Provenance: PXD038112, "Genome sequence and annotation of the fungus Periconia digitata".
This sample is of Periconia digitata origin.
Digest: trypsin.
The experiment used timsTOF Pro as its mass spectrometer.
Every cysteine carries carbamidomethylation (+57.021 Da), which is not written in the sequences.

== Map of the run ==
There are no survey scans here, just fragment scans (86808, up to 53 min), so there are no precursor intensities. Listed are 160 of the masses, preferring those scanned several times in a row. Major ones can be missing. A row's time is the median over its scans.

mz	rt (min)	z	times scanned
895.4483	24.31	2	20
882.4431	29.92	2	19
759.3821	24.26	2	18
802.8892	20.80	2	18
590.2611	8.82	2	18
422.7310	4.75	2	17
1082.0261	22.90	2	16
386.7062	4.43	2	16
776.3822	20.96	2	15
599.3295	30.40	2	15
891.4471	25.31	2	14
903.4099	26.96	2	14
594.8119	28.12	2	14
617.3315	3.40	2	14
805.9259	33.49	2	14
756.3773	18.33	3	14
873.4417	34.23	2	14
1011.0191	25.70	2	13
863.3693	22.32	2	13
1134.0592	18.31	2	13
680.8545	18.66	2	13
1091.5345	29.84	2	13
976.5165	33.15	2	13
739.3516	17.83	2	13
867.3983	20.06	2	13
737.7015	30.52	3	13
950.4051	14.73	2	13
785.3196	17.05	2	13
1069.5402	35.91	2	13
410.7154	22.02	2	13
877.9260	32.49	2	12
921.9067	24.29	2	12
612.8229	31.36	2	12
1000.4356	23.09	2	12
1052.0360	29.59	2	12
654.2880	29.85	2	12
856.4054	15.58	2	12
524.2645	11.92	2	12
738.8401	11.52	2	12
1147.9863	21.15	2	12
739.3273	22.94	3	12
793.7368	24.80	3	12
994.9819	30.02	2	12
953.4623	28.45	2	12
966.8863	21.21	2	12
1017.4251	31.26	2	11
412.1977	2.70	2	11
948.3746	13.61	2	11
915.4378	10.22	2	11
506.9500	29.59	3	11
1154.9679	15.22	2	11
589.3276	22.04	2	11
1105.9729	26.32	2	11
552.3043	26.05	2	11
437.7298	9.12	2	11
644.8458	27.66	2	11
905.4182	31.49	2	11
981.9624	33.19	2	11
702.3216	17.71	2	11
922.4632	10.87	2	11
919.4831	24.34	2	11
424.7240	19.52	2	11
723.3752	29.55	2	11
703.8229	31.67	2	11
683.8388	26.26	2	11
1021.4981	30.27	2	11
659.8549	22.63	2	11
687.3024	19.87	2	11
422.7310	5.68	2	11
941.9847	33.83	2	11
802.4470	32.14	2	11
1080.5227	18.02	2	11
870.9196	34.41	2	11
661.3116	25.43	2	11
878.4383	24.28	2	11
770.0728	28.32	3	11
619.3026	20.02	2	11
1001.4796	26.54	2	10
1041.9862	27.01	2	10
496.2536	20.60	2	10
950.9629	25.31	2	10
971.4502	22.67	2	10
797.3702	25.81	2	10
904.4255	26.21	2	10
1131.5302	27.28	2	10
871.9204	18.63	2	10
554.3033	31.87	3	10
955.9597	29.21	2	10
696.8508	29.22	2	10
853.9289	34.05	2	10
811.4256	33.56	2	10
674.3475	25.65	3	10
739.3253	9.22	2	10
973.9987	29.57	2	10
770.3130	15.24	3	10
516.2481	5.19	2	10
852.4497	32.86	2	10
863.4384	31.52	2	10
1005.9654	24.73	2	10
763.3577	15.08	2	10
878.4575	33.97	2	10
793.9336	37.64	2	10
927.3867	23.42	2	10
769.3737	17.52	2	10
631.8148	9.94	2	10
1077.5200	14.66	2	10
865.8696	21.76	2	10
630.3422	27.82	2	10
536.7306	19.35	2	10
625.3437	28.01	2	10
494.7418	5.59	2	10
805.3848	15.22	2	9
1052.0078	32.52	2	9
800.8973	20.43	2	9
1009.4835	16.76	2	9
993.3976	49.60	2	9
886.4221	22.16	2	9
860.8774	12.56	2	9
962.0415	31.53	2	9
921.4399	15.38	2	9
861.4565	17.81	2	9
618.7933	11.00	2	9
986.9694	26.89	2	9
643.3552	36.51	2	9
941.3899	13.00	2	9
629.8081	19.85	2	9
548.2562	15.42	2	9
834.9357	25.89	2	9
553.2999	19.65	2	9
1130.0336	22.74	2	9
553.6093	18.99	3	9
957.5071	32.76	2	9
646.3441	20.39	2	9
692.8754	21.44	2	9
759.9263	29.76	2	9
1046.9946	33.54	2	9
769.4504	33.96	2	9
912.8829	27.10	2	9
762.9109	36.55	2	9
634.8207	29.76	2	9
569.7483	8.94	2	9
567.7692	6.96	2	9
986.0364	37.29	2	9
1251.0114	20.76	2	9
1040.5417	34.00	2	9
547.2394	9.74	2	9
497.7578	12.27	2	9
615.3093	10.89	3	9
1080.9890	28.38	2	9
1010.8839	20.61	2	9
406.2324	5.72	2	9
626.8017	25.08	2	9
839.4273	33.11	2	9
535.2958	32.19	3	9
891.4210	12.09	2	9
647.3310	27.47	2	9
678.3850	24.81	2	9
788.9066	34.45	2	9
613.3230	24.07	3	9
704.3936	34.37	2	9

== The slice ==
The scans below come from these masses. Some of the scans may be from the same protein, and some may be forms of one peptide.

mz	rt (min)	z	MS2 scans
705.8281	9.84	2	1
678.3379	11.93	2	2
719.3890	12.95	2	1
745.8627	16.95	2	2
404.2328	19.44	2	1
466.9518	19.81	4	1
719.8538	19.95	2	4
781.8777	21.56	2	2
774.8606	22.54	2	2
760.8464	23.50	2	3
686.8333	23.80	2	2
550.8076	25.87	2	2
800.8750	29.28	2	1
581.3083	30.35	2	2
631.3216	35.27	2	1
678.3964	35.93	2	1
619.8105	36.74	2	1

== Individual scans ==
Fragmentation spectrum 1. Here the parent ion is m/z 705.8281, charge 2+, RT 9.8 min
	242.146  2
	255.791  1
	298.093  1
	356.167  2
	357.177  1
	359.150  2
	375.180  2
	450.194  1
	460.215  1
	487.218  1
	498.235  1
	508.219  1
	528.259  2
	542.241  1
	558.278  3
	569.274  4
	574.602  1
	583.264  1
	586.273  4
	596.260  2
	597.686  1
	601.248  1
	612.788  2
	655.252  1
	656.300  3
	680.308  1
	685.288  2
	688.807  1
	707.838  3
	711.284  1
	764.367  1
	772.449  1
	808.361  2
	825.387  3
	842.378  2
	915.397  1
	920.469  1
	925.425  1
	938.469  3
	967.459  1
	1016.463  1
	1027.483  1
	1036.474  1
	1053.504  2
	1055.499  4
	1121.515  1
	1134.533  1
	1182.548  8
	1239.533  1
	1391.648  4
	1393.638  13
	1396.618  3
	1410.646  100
Candidate: VEEDLQQAHADR
Certainty: secure, 99%
Other contenders: none
Protein: Uncharacterized protein (PDIGIT_LOCUS14815, A0A9W4XUY1)
Marked peaks: [(498.24, "y4"), (569.27, "y5"), (583.26, "y10-NH3++"), (586.27, "b5"), (656.30, "y11++"), (680.31, "y6-NH3"), (808.36, "y7-NH3"), (825.39, "y7"), (842.38, "b7"), (920.47, "y8-H2O"), (938.47, "y8"), (1036.47, "y9-NH3"), (1053.50, "y9"), (1121.52, "b10"), (1182.55, "y10"), (1410.65, "p")]

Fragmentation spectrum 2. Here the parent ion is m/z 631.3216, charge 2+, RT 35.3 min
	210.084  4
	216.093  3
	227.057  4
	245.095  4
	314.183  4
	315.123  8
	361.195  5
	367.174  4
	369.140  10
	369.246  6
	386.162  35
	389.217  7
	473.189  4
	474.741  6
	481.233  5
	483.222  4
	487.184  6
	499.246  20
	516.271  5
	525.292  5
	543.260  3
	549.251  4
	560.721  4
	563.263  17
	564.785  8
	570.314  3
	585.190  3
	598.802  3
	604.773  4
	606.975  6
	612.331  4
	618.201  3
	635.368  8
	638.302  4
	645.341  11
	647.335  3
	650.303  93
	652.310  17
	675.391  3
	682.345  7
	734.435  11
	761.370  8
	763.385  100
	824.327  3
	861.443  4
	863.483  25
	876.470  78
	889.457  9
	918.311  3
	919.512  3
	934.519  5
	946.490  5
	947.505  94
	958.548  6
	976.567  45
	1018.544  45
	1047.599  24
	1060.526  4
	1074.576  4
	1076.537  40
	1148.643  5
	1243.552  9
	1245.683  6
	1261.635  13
Candidate: DQAALISMAWR
Certainty: secure, 99%
Other contenders: none
Protein: Uncharacterized protein (PDIGIT_LOCUS4655, A0A9W4XNJ0)
Marked peaks: [(216.09, "a2"), (315.12, "b3"), (361.20, "y2"), (369.14, "b4-NH3"), (369.25, "int AALI"), (386.16, "b4"), (481.23, "b5-H2O"), (499.25, "b5"), (612.33, "b6"), (650.30, "y5"), (763.39, "y6"), (876.47, "y7"), (947.51, "y8"), (1018.54, "y9")]
Likely also present: NTALEVIEFVK, charge 2, m/z 631.85; its peaks: y5 635.37, y6 734.44, y7 863.48, y8 976.57, y9 1047.60, y10 1148.64

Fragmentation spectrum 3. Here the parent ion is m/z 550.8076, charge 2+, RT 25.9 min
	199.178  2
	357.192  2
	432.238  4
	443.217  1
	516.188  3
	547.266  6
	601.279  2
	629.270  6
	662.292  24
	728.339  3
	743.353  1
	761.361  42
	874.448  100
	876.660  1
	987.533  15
Candidate: IILVDDGEVK
Certainty: secure, 99%
Other contenders: none
Protein: Uncharacterized protein (PDIGIT_LOCUS14815, A0A9W4XUY1)
Marked peaks: [(199.18, "a2"), (432.24, "y4"), (547.27, "y5"), (662.29, "y6"), (743.35, "y7-H2O"), (761.36, "y7"), (874.45, "y8"), (987.53, "y9")]

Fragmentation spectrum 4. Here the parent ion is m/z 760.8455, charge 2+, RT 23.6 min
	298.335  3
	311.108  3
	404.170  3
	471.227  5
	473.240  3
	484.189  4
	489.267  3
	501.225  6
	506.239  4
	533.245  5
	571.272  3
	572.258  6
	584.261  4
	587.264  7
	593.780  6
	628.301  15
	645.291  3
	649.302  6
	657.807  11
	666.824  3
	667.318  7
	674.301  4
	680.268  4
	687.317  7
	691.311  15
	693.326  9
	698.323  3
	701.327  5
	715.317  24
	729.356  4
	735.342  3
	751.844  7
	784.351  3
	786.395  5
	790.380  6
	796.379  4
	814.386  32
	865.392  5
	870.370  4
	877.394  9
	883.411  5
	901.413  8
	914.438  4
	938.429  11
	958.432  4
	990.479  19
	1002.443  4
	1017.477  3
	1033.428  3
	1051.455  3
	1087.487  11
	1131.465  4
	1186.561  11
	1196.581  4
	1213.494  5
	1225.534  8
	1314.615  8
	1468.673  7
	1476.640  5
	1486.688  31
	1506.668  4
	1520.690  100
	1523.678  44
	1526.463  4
Candidate: unknown

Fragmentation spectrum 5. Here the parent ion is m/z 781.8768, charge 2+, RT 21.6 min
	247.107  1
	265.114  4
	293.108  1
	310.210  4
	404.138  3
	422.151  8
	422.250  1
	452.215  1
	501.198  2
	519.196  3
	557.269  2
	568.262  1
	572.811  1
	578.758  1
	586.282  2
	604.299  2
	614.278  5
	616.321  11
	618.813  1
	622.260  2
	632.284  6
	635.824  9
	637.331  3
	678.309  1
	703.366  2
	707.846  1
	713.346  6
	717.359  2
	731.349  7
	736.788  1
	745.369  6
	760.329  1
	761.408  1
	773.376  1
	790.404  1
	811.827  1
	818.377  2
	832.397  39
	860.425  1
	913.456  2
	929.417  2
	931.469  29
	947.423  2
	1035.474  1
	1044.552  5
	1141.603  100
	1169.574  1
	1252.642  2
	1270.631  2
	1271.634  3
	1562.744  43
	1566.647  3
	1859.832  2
Candidate: EYEPIVSEPAETAK
Certainty: secure, 99%
Other contenders: none
Protein: Uncharacterized protein (PDIGIT_LOCUS14815, A0A9W4XUY1)
Marked peaks: [(265.11, "a2"), (293.11, "b2"), (310.21, "int PIV"), (404.14, "b3-H2O"), (422.15, "b3"), (501.20, "b4-H2O"), (519.20, "b4"), (614.28, "b5-H2O"), (616.32, "y6"), (632.28, "b5"), (635.82, "y12++"), (713.35, "b6-H2O"), (717.36, "y13++"), (731.35, "b6"), (745.37, "y7"), (773.38, "p-NH3++"), (818.38, "b7"), (832.40, "y8"), (913.46, "y9-H2O"), (929.42, "b8-H2O"), (931.47, "y9"), (947.42, "b8"), (1044.55, "y10"), (1141.60, "y11"), (1252.64, "y12-H2O"), (1270.63, "y12"), (1271.63, "y12 isotope"), (1562.74, "p")]

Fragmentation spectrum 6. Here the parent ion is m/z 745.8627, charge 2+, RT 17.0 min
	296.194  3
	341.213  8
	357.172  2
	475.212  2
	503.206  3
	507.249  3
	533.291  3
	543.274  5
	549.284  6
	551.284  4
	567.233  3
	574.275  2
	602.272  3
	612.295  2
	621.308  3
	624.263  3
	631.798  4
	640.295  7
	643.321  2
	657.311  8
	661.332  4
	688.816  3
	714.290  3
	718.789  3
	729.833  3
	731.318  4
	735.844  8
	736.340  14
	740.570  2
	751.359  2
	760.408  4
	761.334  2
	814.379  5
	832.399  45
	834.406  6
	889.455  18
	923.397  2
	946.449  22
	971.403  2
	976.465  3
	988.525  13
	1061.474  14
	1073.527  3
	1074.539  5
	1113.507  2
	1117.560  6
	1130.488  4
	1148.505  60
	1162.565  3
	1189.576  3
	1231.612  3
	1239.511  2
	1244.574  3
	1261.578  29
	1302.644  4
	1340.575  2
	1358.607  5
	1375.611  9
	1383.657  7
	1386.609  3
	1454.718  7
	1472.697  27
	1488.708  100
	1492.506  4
Candidate: STANEVEVQVEGTK
Certainty: probable, 90%
Other contenders: none
Protein: Peptidase family T4 protein (PDIGIT_LOCUS15732, A0A9W4UW25)
Marked peaks: [(475.21, "a5"), (503.21, "b5"), (533.29, "y5"), (574.28, "a6"), (602.27, "b6"), (643.32, "y12-NH3++"), (714.29, "b7-NH3"), (731.32, "b7"), (760.41, "y7"), (889.46, "y8"), (988.53, "y9"), (1117.56, "y10"), (1231.61, "y11"), (1302.64, "y12")]

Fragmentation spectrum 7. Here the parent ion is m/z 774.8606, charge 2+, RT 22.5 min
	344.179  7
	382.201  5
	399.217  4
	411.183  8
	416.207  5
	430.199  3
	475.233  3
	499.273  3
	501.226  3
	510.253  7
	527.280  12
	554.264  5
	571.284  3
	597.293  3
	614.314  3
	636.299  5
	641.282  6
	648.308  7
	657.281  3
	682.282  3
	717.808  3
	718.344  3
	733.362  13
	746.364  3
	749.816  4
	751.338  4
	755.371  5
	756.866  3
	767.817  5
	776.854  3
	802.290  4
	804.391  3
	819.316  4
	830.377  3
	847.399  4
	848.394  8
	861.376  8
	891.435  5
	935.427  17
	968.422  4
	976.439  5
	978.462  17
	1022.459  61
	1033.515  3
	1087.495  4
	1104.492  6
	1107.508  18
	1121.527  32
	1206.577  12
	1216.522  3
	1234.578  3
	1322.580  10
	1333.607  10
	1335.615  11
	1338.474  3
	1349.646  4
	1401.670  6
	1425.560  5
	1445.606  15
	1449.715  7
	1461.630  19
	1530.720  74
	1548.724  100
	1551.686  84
Candidate: QADLVSSEASLDDAK
Certainty: secure, 99%
Other contenders: none
Protein: Uncharacterized protein (PDIGIT_LOCUS14815, A0A9W4XUY1)
Marked peaks: [(411.18, "b4-NH3"), (510.25, "b5-NH3"), (527.28, "b5"), (597.29, "b6-NH3"), (614.31, "b6"), (648.31, "y6"), (830.38, "b8"), (848.39, "y8"), (935.43, "y9"), (1022.46, "y10"), (1104.49, "y11-NH3"), (1121.53, "y11"), (1349.65, "y13"), (1548.72, "p")]

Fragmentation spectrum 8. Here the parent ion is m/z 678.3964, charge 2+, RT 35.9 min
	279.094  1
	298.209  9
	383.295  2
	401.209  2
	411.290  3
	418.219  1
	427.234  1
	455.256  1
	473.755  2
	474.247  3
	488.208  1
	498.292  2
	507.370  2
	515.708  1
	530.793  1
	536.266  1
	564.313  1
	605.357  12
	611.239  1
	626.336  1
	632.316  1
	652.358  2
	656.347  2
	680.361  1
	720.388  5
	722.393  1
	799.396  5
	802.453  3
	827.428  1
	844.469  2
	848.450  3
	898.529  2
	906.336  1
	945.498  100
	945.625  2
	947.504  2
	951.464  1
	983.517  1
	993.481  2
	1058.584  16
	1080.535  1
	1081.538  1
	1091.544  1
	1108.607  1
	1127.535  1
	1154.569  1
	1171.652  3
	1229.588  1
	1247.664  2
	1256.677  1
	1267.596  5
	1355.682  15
Candidate: LAIIPQDPTLFK
Certainty: secure, 99%
Other contenders: none
Protein: Uncharacterized protein (PDIGIT_LOCUS14815, A0A9W4XUY1)
Marked peaks: [(298.21, "b3"), (383.30, "a4"), (411.29, "b4"), (605.36, "y5"), (720.39, "y6"), (848.45, "y7"), (945.50, "y8"), (1058.58, "y9"), (1171.65, "y10")]

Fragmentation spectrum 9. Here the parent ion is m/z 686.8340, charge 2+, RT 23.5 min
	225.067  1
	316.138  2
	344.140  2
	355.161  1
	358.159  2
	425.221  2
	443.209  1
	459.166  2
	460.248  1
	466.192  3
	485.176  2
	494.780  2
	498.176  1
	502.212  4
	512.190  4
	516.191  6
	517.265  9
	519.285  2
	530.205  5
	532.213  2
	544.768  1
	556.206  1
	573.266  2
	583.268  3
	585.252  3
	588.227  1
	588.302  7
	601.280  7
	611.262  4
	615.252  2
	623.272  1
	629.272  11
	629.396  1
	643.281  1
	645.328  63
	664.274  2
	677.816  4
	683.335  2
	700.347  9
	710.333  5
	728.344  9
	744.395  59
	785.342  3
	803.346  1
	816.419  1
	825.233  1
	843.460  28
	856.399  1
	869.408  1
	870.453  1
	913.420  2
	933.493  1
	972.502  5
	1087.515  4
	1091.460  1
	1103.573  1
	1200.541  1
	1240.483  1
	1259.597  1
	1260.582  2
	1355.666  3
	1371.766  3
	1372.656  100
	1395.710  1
Candidate: LGDDEVVGAGGLDR
Certainty: secure, 99%
Other contenders: none
Protein: DUF2461 domain-containing protein (PDIGIT_LOCUS12437, A0A9W4UPW2)
Marked peaks: [(344.14, "int DEV"), (443.21, "int DEVV"), (459.17, "int DDEV"), (460.25, "y4"), (502.21, "a5"), (512.19, "b5-H2O"), (517.27, "y5"), (530.21, "b5"), (588.30, "y6"), (601.28, "a6"), (611.26, "b6-H2O"), (629.27, "b6"), (645.33, "y7"), (700.35, "a7"), (710.33, "b7-H2O"), (728.34, "b7"), (744.40, "y8"), (843.46, "y9"), (856.40, "b9"), (913.42, "b10"), (972.50, "y10"), (1372.66, "p")]

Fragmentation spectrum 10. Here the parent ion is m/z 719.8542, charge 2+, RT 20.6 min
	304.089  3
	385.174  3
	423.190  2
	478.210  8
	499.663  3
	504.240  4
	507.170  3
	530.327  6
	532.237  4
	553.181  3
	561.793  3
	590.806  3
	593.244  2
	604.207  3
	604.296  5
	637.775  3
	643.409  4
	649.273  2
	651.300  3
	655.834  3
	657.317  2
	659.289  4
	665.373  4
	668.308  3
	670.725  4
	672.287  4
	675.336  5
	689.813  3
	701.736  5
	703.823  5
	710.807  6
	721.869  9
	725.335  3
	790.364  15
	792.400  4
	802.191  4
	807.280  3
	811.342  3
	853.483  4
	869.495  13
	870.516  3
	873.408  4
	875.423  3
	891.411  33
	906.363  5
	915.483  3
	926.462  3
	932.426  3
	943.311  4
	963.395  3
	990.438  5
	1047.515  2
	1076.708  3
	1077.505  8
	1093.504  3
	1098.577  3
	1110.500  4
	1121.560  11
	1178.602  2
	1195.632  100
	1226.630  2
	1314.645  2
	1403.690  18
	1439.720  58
Candidate: ENPNDPELLAQAK
Certainty: favoured, 75%
Other contenders: none
Protein: Peptidase family T4 protein (PDIGIT_LOCUS15732, A0A9W4UW25), if the peptide is right
Marked peaks: [(530.33, "y5"), (553.18, "b5-NH3"), (643.41, "y6"), (869.50, "y8"), (1093.50, "b10"), (1098.58, "y10"), (1178.60, "y11-NH3"), (1195.63, "y11")]
Likely also present: ESFSVTDSAQDVR, charge 2, m/z 720.83; its peaks: y6 675.34, y7 790.36, y8 891.41, y10 1077.51

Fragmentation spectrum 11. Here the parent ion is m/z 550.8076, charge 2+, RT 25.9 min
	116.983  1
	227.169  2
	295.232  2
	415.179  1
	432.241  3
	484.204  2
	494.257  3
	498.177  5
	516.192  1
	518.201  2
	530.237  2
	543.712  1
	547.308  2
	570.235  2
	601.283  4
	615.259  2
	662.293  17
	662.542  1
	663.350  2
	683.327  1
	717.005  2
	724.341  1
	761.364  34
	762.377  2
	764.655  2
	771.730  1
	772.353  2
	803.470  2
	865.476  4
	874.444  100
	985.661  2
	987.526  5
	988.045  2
Same precursor as scan 3 and at about the same time. Recurring here: that scan's y4, y6, y7, y8 and y9.
Candidate: IILVDDGEVK
Certainty: secure, 99%
Other contenders: none
Protein: Uncharacterized protein (PDIGIT_LOCUS14815, A0A9W4XUY1)
Marked peaks: [(432.24, "y4"), (530.24, "y5-NH3"), (662.29, "y6"), (761.36, "y7"), (874.44, "y8"), (987.53, "y9")]

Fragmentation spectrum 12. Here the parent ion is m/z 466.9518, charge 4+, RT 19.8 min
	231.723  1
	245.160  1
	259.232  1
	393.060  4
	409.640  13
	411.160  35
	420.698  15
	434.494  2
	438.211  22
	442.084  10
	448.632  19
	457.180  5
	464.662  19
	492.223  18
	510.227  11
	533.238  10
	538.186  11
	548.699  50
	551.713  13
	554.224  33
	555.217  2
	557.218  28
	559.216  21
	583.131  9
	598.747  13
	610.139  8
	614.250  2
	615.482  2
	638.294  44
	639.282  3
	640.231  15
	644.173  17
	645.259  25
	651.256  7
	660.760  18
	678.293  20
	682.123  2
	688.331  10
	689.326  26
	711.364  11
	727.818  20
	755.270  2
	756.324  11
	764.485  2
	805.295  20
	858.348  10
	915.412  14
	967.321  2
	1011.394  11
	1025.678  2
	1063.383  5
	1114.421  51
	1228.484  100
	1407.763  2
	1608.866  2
Candidate: no peptide assigned

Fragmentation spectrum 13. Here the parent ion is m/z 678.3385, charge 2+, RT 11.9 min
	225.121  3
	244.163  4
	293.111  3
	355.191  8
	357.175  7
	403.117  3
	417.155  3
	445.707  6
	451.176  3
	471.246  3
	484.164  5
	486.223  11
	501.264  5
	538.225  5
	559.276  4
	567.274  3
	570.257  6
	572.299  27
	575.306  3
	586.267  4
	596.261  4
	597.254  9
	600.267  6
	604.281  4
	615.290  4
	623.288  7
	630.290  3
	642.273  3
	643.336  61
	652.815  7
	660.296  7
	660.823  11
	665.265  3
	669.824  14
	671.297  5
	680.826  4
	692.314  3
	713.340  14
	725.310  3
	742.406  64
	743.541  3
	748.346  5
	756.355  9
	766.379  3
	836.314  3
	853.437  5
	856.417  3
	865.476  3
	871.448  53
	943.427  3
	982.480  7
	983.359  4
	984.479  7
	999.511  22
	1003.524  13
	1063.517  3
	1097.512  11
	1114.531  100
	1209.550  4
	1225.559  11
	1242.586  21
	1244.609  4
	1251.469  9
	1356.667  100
Candidate: LQDQEVAAQEPK
Certainty: secure, 99%
Other contenders: none
Protein: Uncharacterized protein (PDIGIT_LOCUS14815, A0A9W4XUY1)
Marked peaks: [(225.12, "b2-NH3"), (244.16, "y2"), (355.19, "y3-H2O"), (357.18, "b3"), (501.26, "y4"), (572.30, "y5"), (596.26, "b5-H2O"), (597.25, "b5-NH3"), (643.34, "y6"), (669.82, "p-NH3++"), (713.34, "b6"), (742.41, "y7"), (853.44, "y8-H2O"), (871.45, "y8"), (982.48, "y9-NH3"), (999.51, "y9"), (1097.51, "y10-NH3"), (1114.53, "y10"), (1225.56, "y11-NH3"), (1242.59, "y11")]

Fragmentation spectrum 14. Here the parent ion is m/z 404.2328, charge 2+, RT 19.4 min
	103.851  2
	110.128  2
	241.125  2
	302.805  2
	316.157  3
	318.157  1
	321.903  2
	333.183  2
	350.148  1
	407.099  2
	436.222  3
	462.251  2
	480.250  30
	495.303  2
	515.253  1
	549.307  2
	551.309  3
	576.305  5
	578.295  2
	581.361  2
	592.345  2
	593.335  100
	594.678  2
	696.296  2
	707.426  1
Candidate: not identified

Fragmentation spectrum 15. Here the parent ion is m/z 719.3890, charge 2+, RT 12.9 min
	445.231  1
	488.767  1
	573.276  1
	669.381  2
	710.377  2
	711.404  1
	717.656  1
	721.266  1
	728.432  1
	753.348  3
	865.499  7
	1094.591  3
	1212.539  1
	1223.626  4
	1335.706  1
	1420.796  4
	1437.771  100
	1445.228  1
Candidate: TIETQHNNIIVR
Certainty: probable, 90%
Other contenders: none
Protein: Uncharacterized protein (PDIGIT_LOCUS4655, A0A9W4XNJ0)
Marked peaks: [(445.23, "b4"), (488.77, "y8-NH3++"), (573.28, "b5"), (710.38, "p-H2O++"), (711.40, "y6-NH3"), (728.43, "y6"), (865.50, "y7"), (1094.59, "y9"), (1223.63, "y10"), (1437.77, "p")]

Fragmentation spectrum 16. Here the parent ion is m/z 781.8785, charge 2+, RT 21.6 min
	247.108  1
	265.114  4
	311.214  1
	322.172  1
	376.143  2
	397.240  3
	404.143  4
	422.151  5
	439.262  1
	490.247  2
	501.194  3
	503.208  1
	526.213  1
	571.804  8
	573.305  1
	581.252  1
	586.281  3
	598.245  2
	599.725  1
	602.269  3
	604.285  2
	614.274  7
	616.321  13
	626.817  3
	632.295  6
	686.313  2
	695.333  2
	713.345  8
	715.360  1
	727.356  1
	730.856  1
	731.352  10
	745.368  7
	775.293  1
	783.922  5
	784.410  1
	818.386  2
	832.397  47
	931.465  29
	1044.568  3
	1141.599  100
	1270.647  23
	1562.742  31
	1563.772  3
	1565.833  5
Same precursor as scan 5 and at about the same time. Recurring here: that scan's b6, b7, y6, y7, y8, y9, y11 and y12.
Candidate: EYEPIVSEPAETAK
Certainty: secure, 99%
Other contenders: none
Protein: Uncharacterized protein (PDIGIT_LOCUS14815, A0A9W4XUY1)
Marked peaks: [(265.11, "a2"), (397.24, "int PIVS"), (404.14, "b3-H2O"), (422.15, "b3"), (501.19, "b4-H2O"), (614.27, "b5-H2O"), (616.32, "y6"), (626.82, "y12-H2O++"), (632.30, "b5"), (713.35, "b6-H2O"), (727.36, "y7-H2O"), (731.35, "b6"), (745.37, "y7"), (818.39, "b7"), (832.40, "y8"), (931.47, "y9"), (1141.60, "y11"), (1270.65, "y12"), (1562.74, "p")]

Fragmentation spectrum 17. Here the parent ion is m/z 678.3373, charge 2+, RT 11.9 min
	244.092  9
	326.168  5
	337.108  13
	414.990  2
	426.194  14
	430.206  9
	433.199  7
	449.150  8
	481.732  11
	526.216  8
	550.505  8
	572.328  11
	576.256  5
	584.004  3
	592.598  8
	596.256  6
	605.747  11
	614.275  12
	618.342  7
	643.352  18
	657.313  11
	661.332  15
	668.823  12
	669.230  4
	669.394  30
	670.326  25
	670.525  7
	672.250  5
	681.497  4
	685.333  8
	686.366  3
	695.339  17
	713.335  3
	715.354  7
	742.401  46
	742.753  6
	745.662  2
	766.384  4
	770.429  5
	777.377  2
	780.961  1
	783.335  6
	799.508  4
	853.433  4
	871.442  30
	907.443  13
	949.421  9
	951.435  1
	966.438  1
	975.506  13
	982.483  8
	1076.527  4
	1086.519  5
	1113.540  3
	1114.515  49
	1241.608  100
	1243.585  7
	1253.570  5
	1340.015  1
The same precursor as scan 13 and at about the same time. Shared peaks include that scan's b6, y7, y8 and y10.
Candidate: LQDQEVAAQEPK
Certainty: probable, 90%
Other contenders: none
Protein: Uncharacterized protein (PDIGIT_LOCUS14815, A0A9W4XUY1)
Marked peaks: [(426.19, "int AQEP"), (596.26, "b5-H2O"), (614.28, "b5"), (643.35, "y6"), (695.34, "b6-H2O"), (713.34, "b6"), (742.40, "y7"), (766.38, "b7-H2O"), (853.43, "y8-H2O"), (871.44, "y8"), (966.44, "b9-NH3"), (982.48, "y9-NH3"), (1114.52, "y10")]

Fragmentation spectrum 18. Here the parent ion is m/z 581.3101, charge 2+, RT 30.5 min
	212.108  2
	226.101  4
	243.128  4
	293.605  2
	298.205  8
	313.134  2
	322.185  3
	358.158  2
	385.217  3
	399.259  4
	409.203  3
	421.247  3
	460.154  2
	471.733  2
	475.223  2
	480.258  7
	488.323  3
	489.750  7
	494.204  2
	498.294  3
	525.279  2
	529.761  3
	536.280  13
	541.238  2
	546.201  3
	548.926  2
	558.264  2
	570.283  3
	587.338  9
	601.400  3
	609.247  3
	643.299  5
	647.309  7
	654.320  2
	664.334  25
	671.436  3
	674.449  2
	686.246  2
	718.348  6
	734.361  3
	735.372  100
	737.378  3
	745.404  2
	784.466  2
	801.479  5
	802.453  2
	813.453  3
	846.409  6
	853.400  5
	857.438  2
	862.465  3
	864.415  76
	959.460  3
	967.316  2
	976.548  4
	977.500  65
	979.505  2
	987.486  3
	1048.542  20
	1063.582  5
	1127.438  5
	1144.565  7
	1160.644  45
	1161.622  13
Candidate: LALEAQDVFR
Certainty: secure, 99%
Other contenders: none
Protein: FAD dependent oxidoreductase domain-containing protein (PDIGIT_LOCUS15196, A0A9W4UTX3)
Marked peaks: [(322.19, "y2"), (421.25, "y3"), (498.29, "b5"), (536.28, "y4"), (647.31, "y5-NH3"), (664.33, "y5"), (718.35, "y6-NH3"), (735.37, "y6"), (846.41, "y7-H2O"), (864.42, "y7"), (977.50, "y8"), (1048.54, "y9"), (1161.62, "p")]

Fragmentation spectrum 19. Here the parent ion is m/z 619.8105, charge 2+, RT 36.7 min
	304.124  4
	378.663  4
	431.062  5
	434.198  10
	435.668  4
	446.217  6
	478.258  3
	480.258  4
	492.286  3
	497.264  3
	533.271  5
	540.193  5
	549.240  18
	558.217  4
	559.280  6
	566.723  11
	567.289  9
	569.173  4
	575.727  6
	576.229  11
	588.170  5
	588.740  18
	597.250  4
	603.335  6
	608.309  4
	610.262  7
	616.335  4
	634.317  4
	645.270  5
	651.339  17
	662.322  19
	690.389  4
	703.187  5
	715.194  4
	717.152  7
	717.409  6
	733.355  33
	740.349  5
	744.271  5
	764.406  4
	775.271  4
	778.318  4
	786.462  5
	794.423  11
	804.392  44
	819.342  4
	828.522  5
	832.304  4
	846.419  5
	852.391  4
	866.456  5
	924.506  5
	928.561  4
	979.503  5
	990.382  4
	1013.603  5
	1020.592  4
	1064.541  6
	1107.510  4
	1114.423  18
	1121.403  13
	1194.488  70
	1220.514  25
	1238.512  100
Candidate: SSFLAALAGDMR
Certainty: probable, 90%
Other contenders: none
Protein: Uncharacterized protein (PDIGIT_LOCUS14815, A0A9W4XUY1)
Marked peaks: [(304.12, "b3-H2O"), (549.24, "y5"), (559.28, "b6-H2O"), (567.29, "y11-H2O++"), (662.32, "y6"), (733.36, "y7"), (804.39, "y8"), (1064.54, "y10")]

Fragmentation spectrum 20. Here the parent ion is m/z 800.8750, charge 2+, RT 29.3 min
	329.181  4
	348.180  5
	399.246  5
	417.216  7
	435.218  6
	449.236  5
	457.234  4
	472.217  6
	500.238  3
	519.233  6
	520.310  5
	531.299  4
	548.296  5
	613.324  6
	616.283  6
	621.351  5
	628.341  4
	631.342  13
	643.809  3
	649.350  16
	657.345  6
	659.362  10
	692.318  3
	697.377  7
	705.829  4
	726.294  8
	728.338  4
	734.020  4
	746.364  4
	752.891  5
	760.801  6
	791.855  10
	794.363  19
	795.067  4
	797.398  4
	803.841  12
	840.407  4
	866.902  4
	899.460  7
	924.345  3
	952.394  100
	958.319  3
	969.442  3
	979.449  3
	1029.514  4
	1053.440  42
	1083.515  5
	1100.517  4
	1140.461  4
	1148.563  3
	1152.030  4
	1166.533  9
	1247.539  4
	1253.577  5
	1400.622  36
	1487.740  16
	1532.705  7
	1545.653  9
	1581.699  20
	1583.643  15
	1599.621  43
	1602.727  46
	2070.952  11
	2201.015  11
Candidate: TVFSITPEYEGDSR
Certainty: probable, 90%
Other contenders: none
Protein: Uncharacterized protein (PDIGIT_LOCUS4655, A0A9W4XNJ0)
Marked peaks: [(417.22, "b4-H2O"), (435.22, "b4"), (449.24, "int FSIT"), (520.31, "a5"), (548.30, "b5"), (631.34, "b6-H2O"), (649.35, "b6"), (726.29, "y6"), (791.86, "p-H2O++"), (952.39, "y8"), (1053.44, "y9"), (1166.53, "y10"), (1253.58, "y11"), (1400.62, "y12")]

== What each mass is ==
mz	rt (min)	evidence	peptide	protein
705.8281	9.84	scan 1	VEEDLQQAHADR	Uncharacterized protein (A0A9W4XUY1)
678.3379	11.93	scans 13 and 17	LQDQEVAAQEPK	Uncharacterized protein (A0A9W4XUY1)
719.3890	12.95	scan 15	TIETQHNNIIVR	Uncharacterized protein (A0A9W4XNJ0)
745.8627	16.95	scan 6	STANEVEVQVEGTK	Peptidase family T4 protein (A0A9W4UW25)
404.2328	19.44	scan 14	no label	-
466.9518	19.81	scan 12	no label	-
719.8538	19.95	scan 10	ENPNDPELLAQAK (uncertain)	Peptidase family T4 protein (A0A9W4UW25), if the peptide is right
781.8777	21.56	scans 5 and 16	EYEPIVSEPAETAK	Uncharacterized protein (A0A9W4XUY1)
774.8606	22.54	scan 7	QADLVSSEASLDDAK	Uncharacterized protein (A0A9W4XUY1)
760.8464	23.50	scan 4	no label	-
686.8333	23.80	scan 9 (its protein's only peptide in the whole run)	LGDDEVVGAGGLDR	DUF2461 domain-containing protein (A0A9W4UPW2) (rests on one peptide)
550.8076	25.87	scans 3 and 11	IILVDDGEVK	Uncharacterized protein (A0A9W4XUY1)
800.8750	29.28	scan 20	TVFSITPEYEGDSR	Uncharacterized protein (A0A9W4XNJ0)
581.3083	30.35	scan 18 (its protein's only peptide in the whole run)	LALEAQDVFR	FAD dependent oxidoreductase domain-containing protein (A0A9W4UTX3) (rests on one peptide)
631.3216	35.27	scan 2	DQAALISMAWR	Uncharacterized protein (A0A9W4XNJ0)
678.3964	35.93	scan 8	LAIIPQDPTLFK	Uncharacterized protein (A0A9W4XUY1)
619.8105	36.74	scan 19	SSFLAALAGDMR	Uncharacterized protein (A0A9W4XUY1)

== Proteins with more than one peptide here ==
- Scans 1, 3, 5, 7, 8, 11, 13, 16, 17 and 19: 7 peptides of Uncharacterized protein (PDIGIT_LOCUS14815, A0A9W4XUY1). These scans cover residues 21-58, 669-680, 820-829, 1308-1319 and 1343-1357 of its 1484 residues.
- Scans 2, 15 and 20: 3 peptides of Uncharacterized protein (PDIGIT_LOCUS4655, A0A9W4XNJ0). These scans cover residues 46-56, 89-100 and 120-133 of its 221 residues.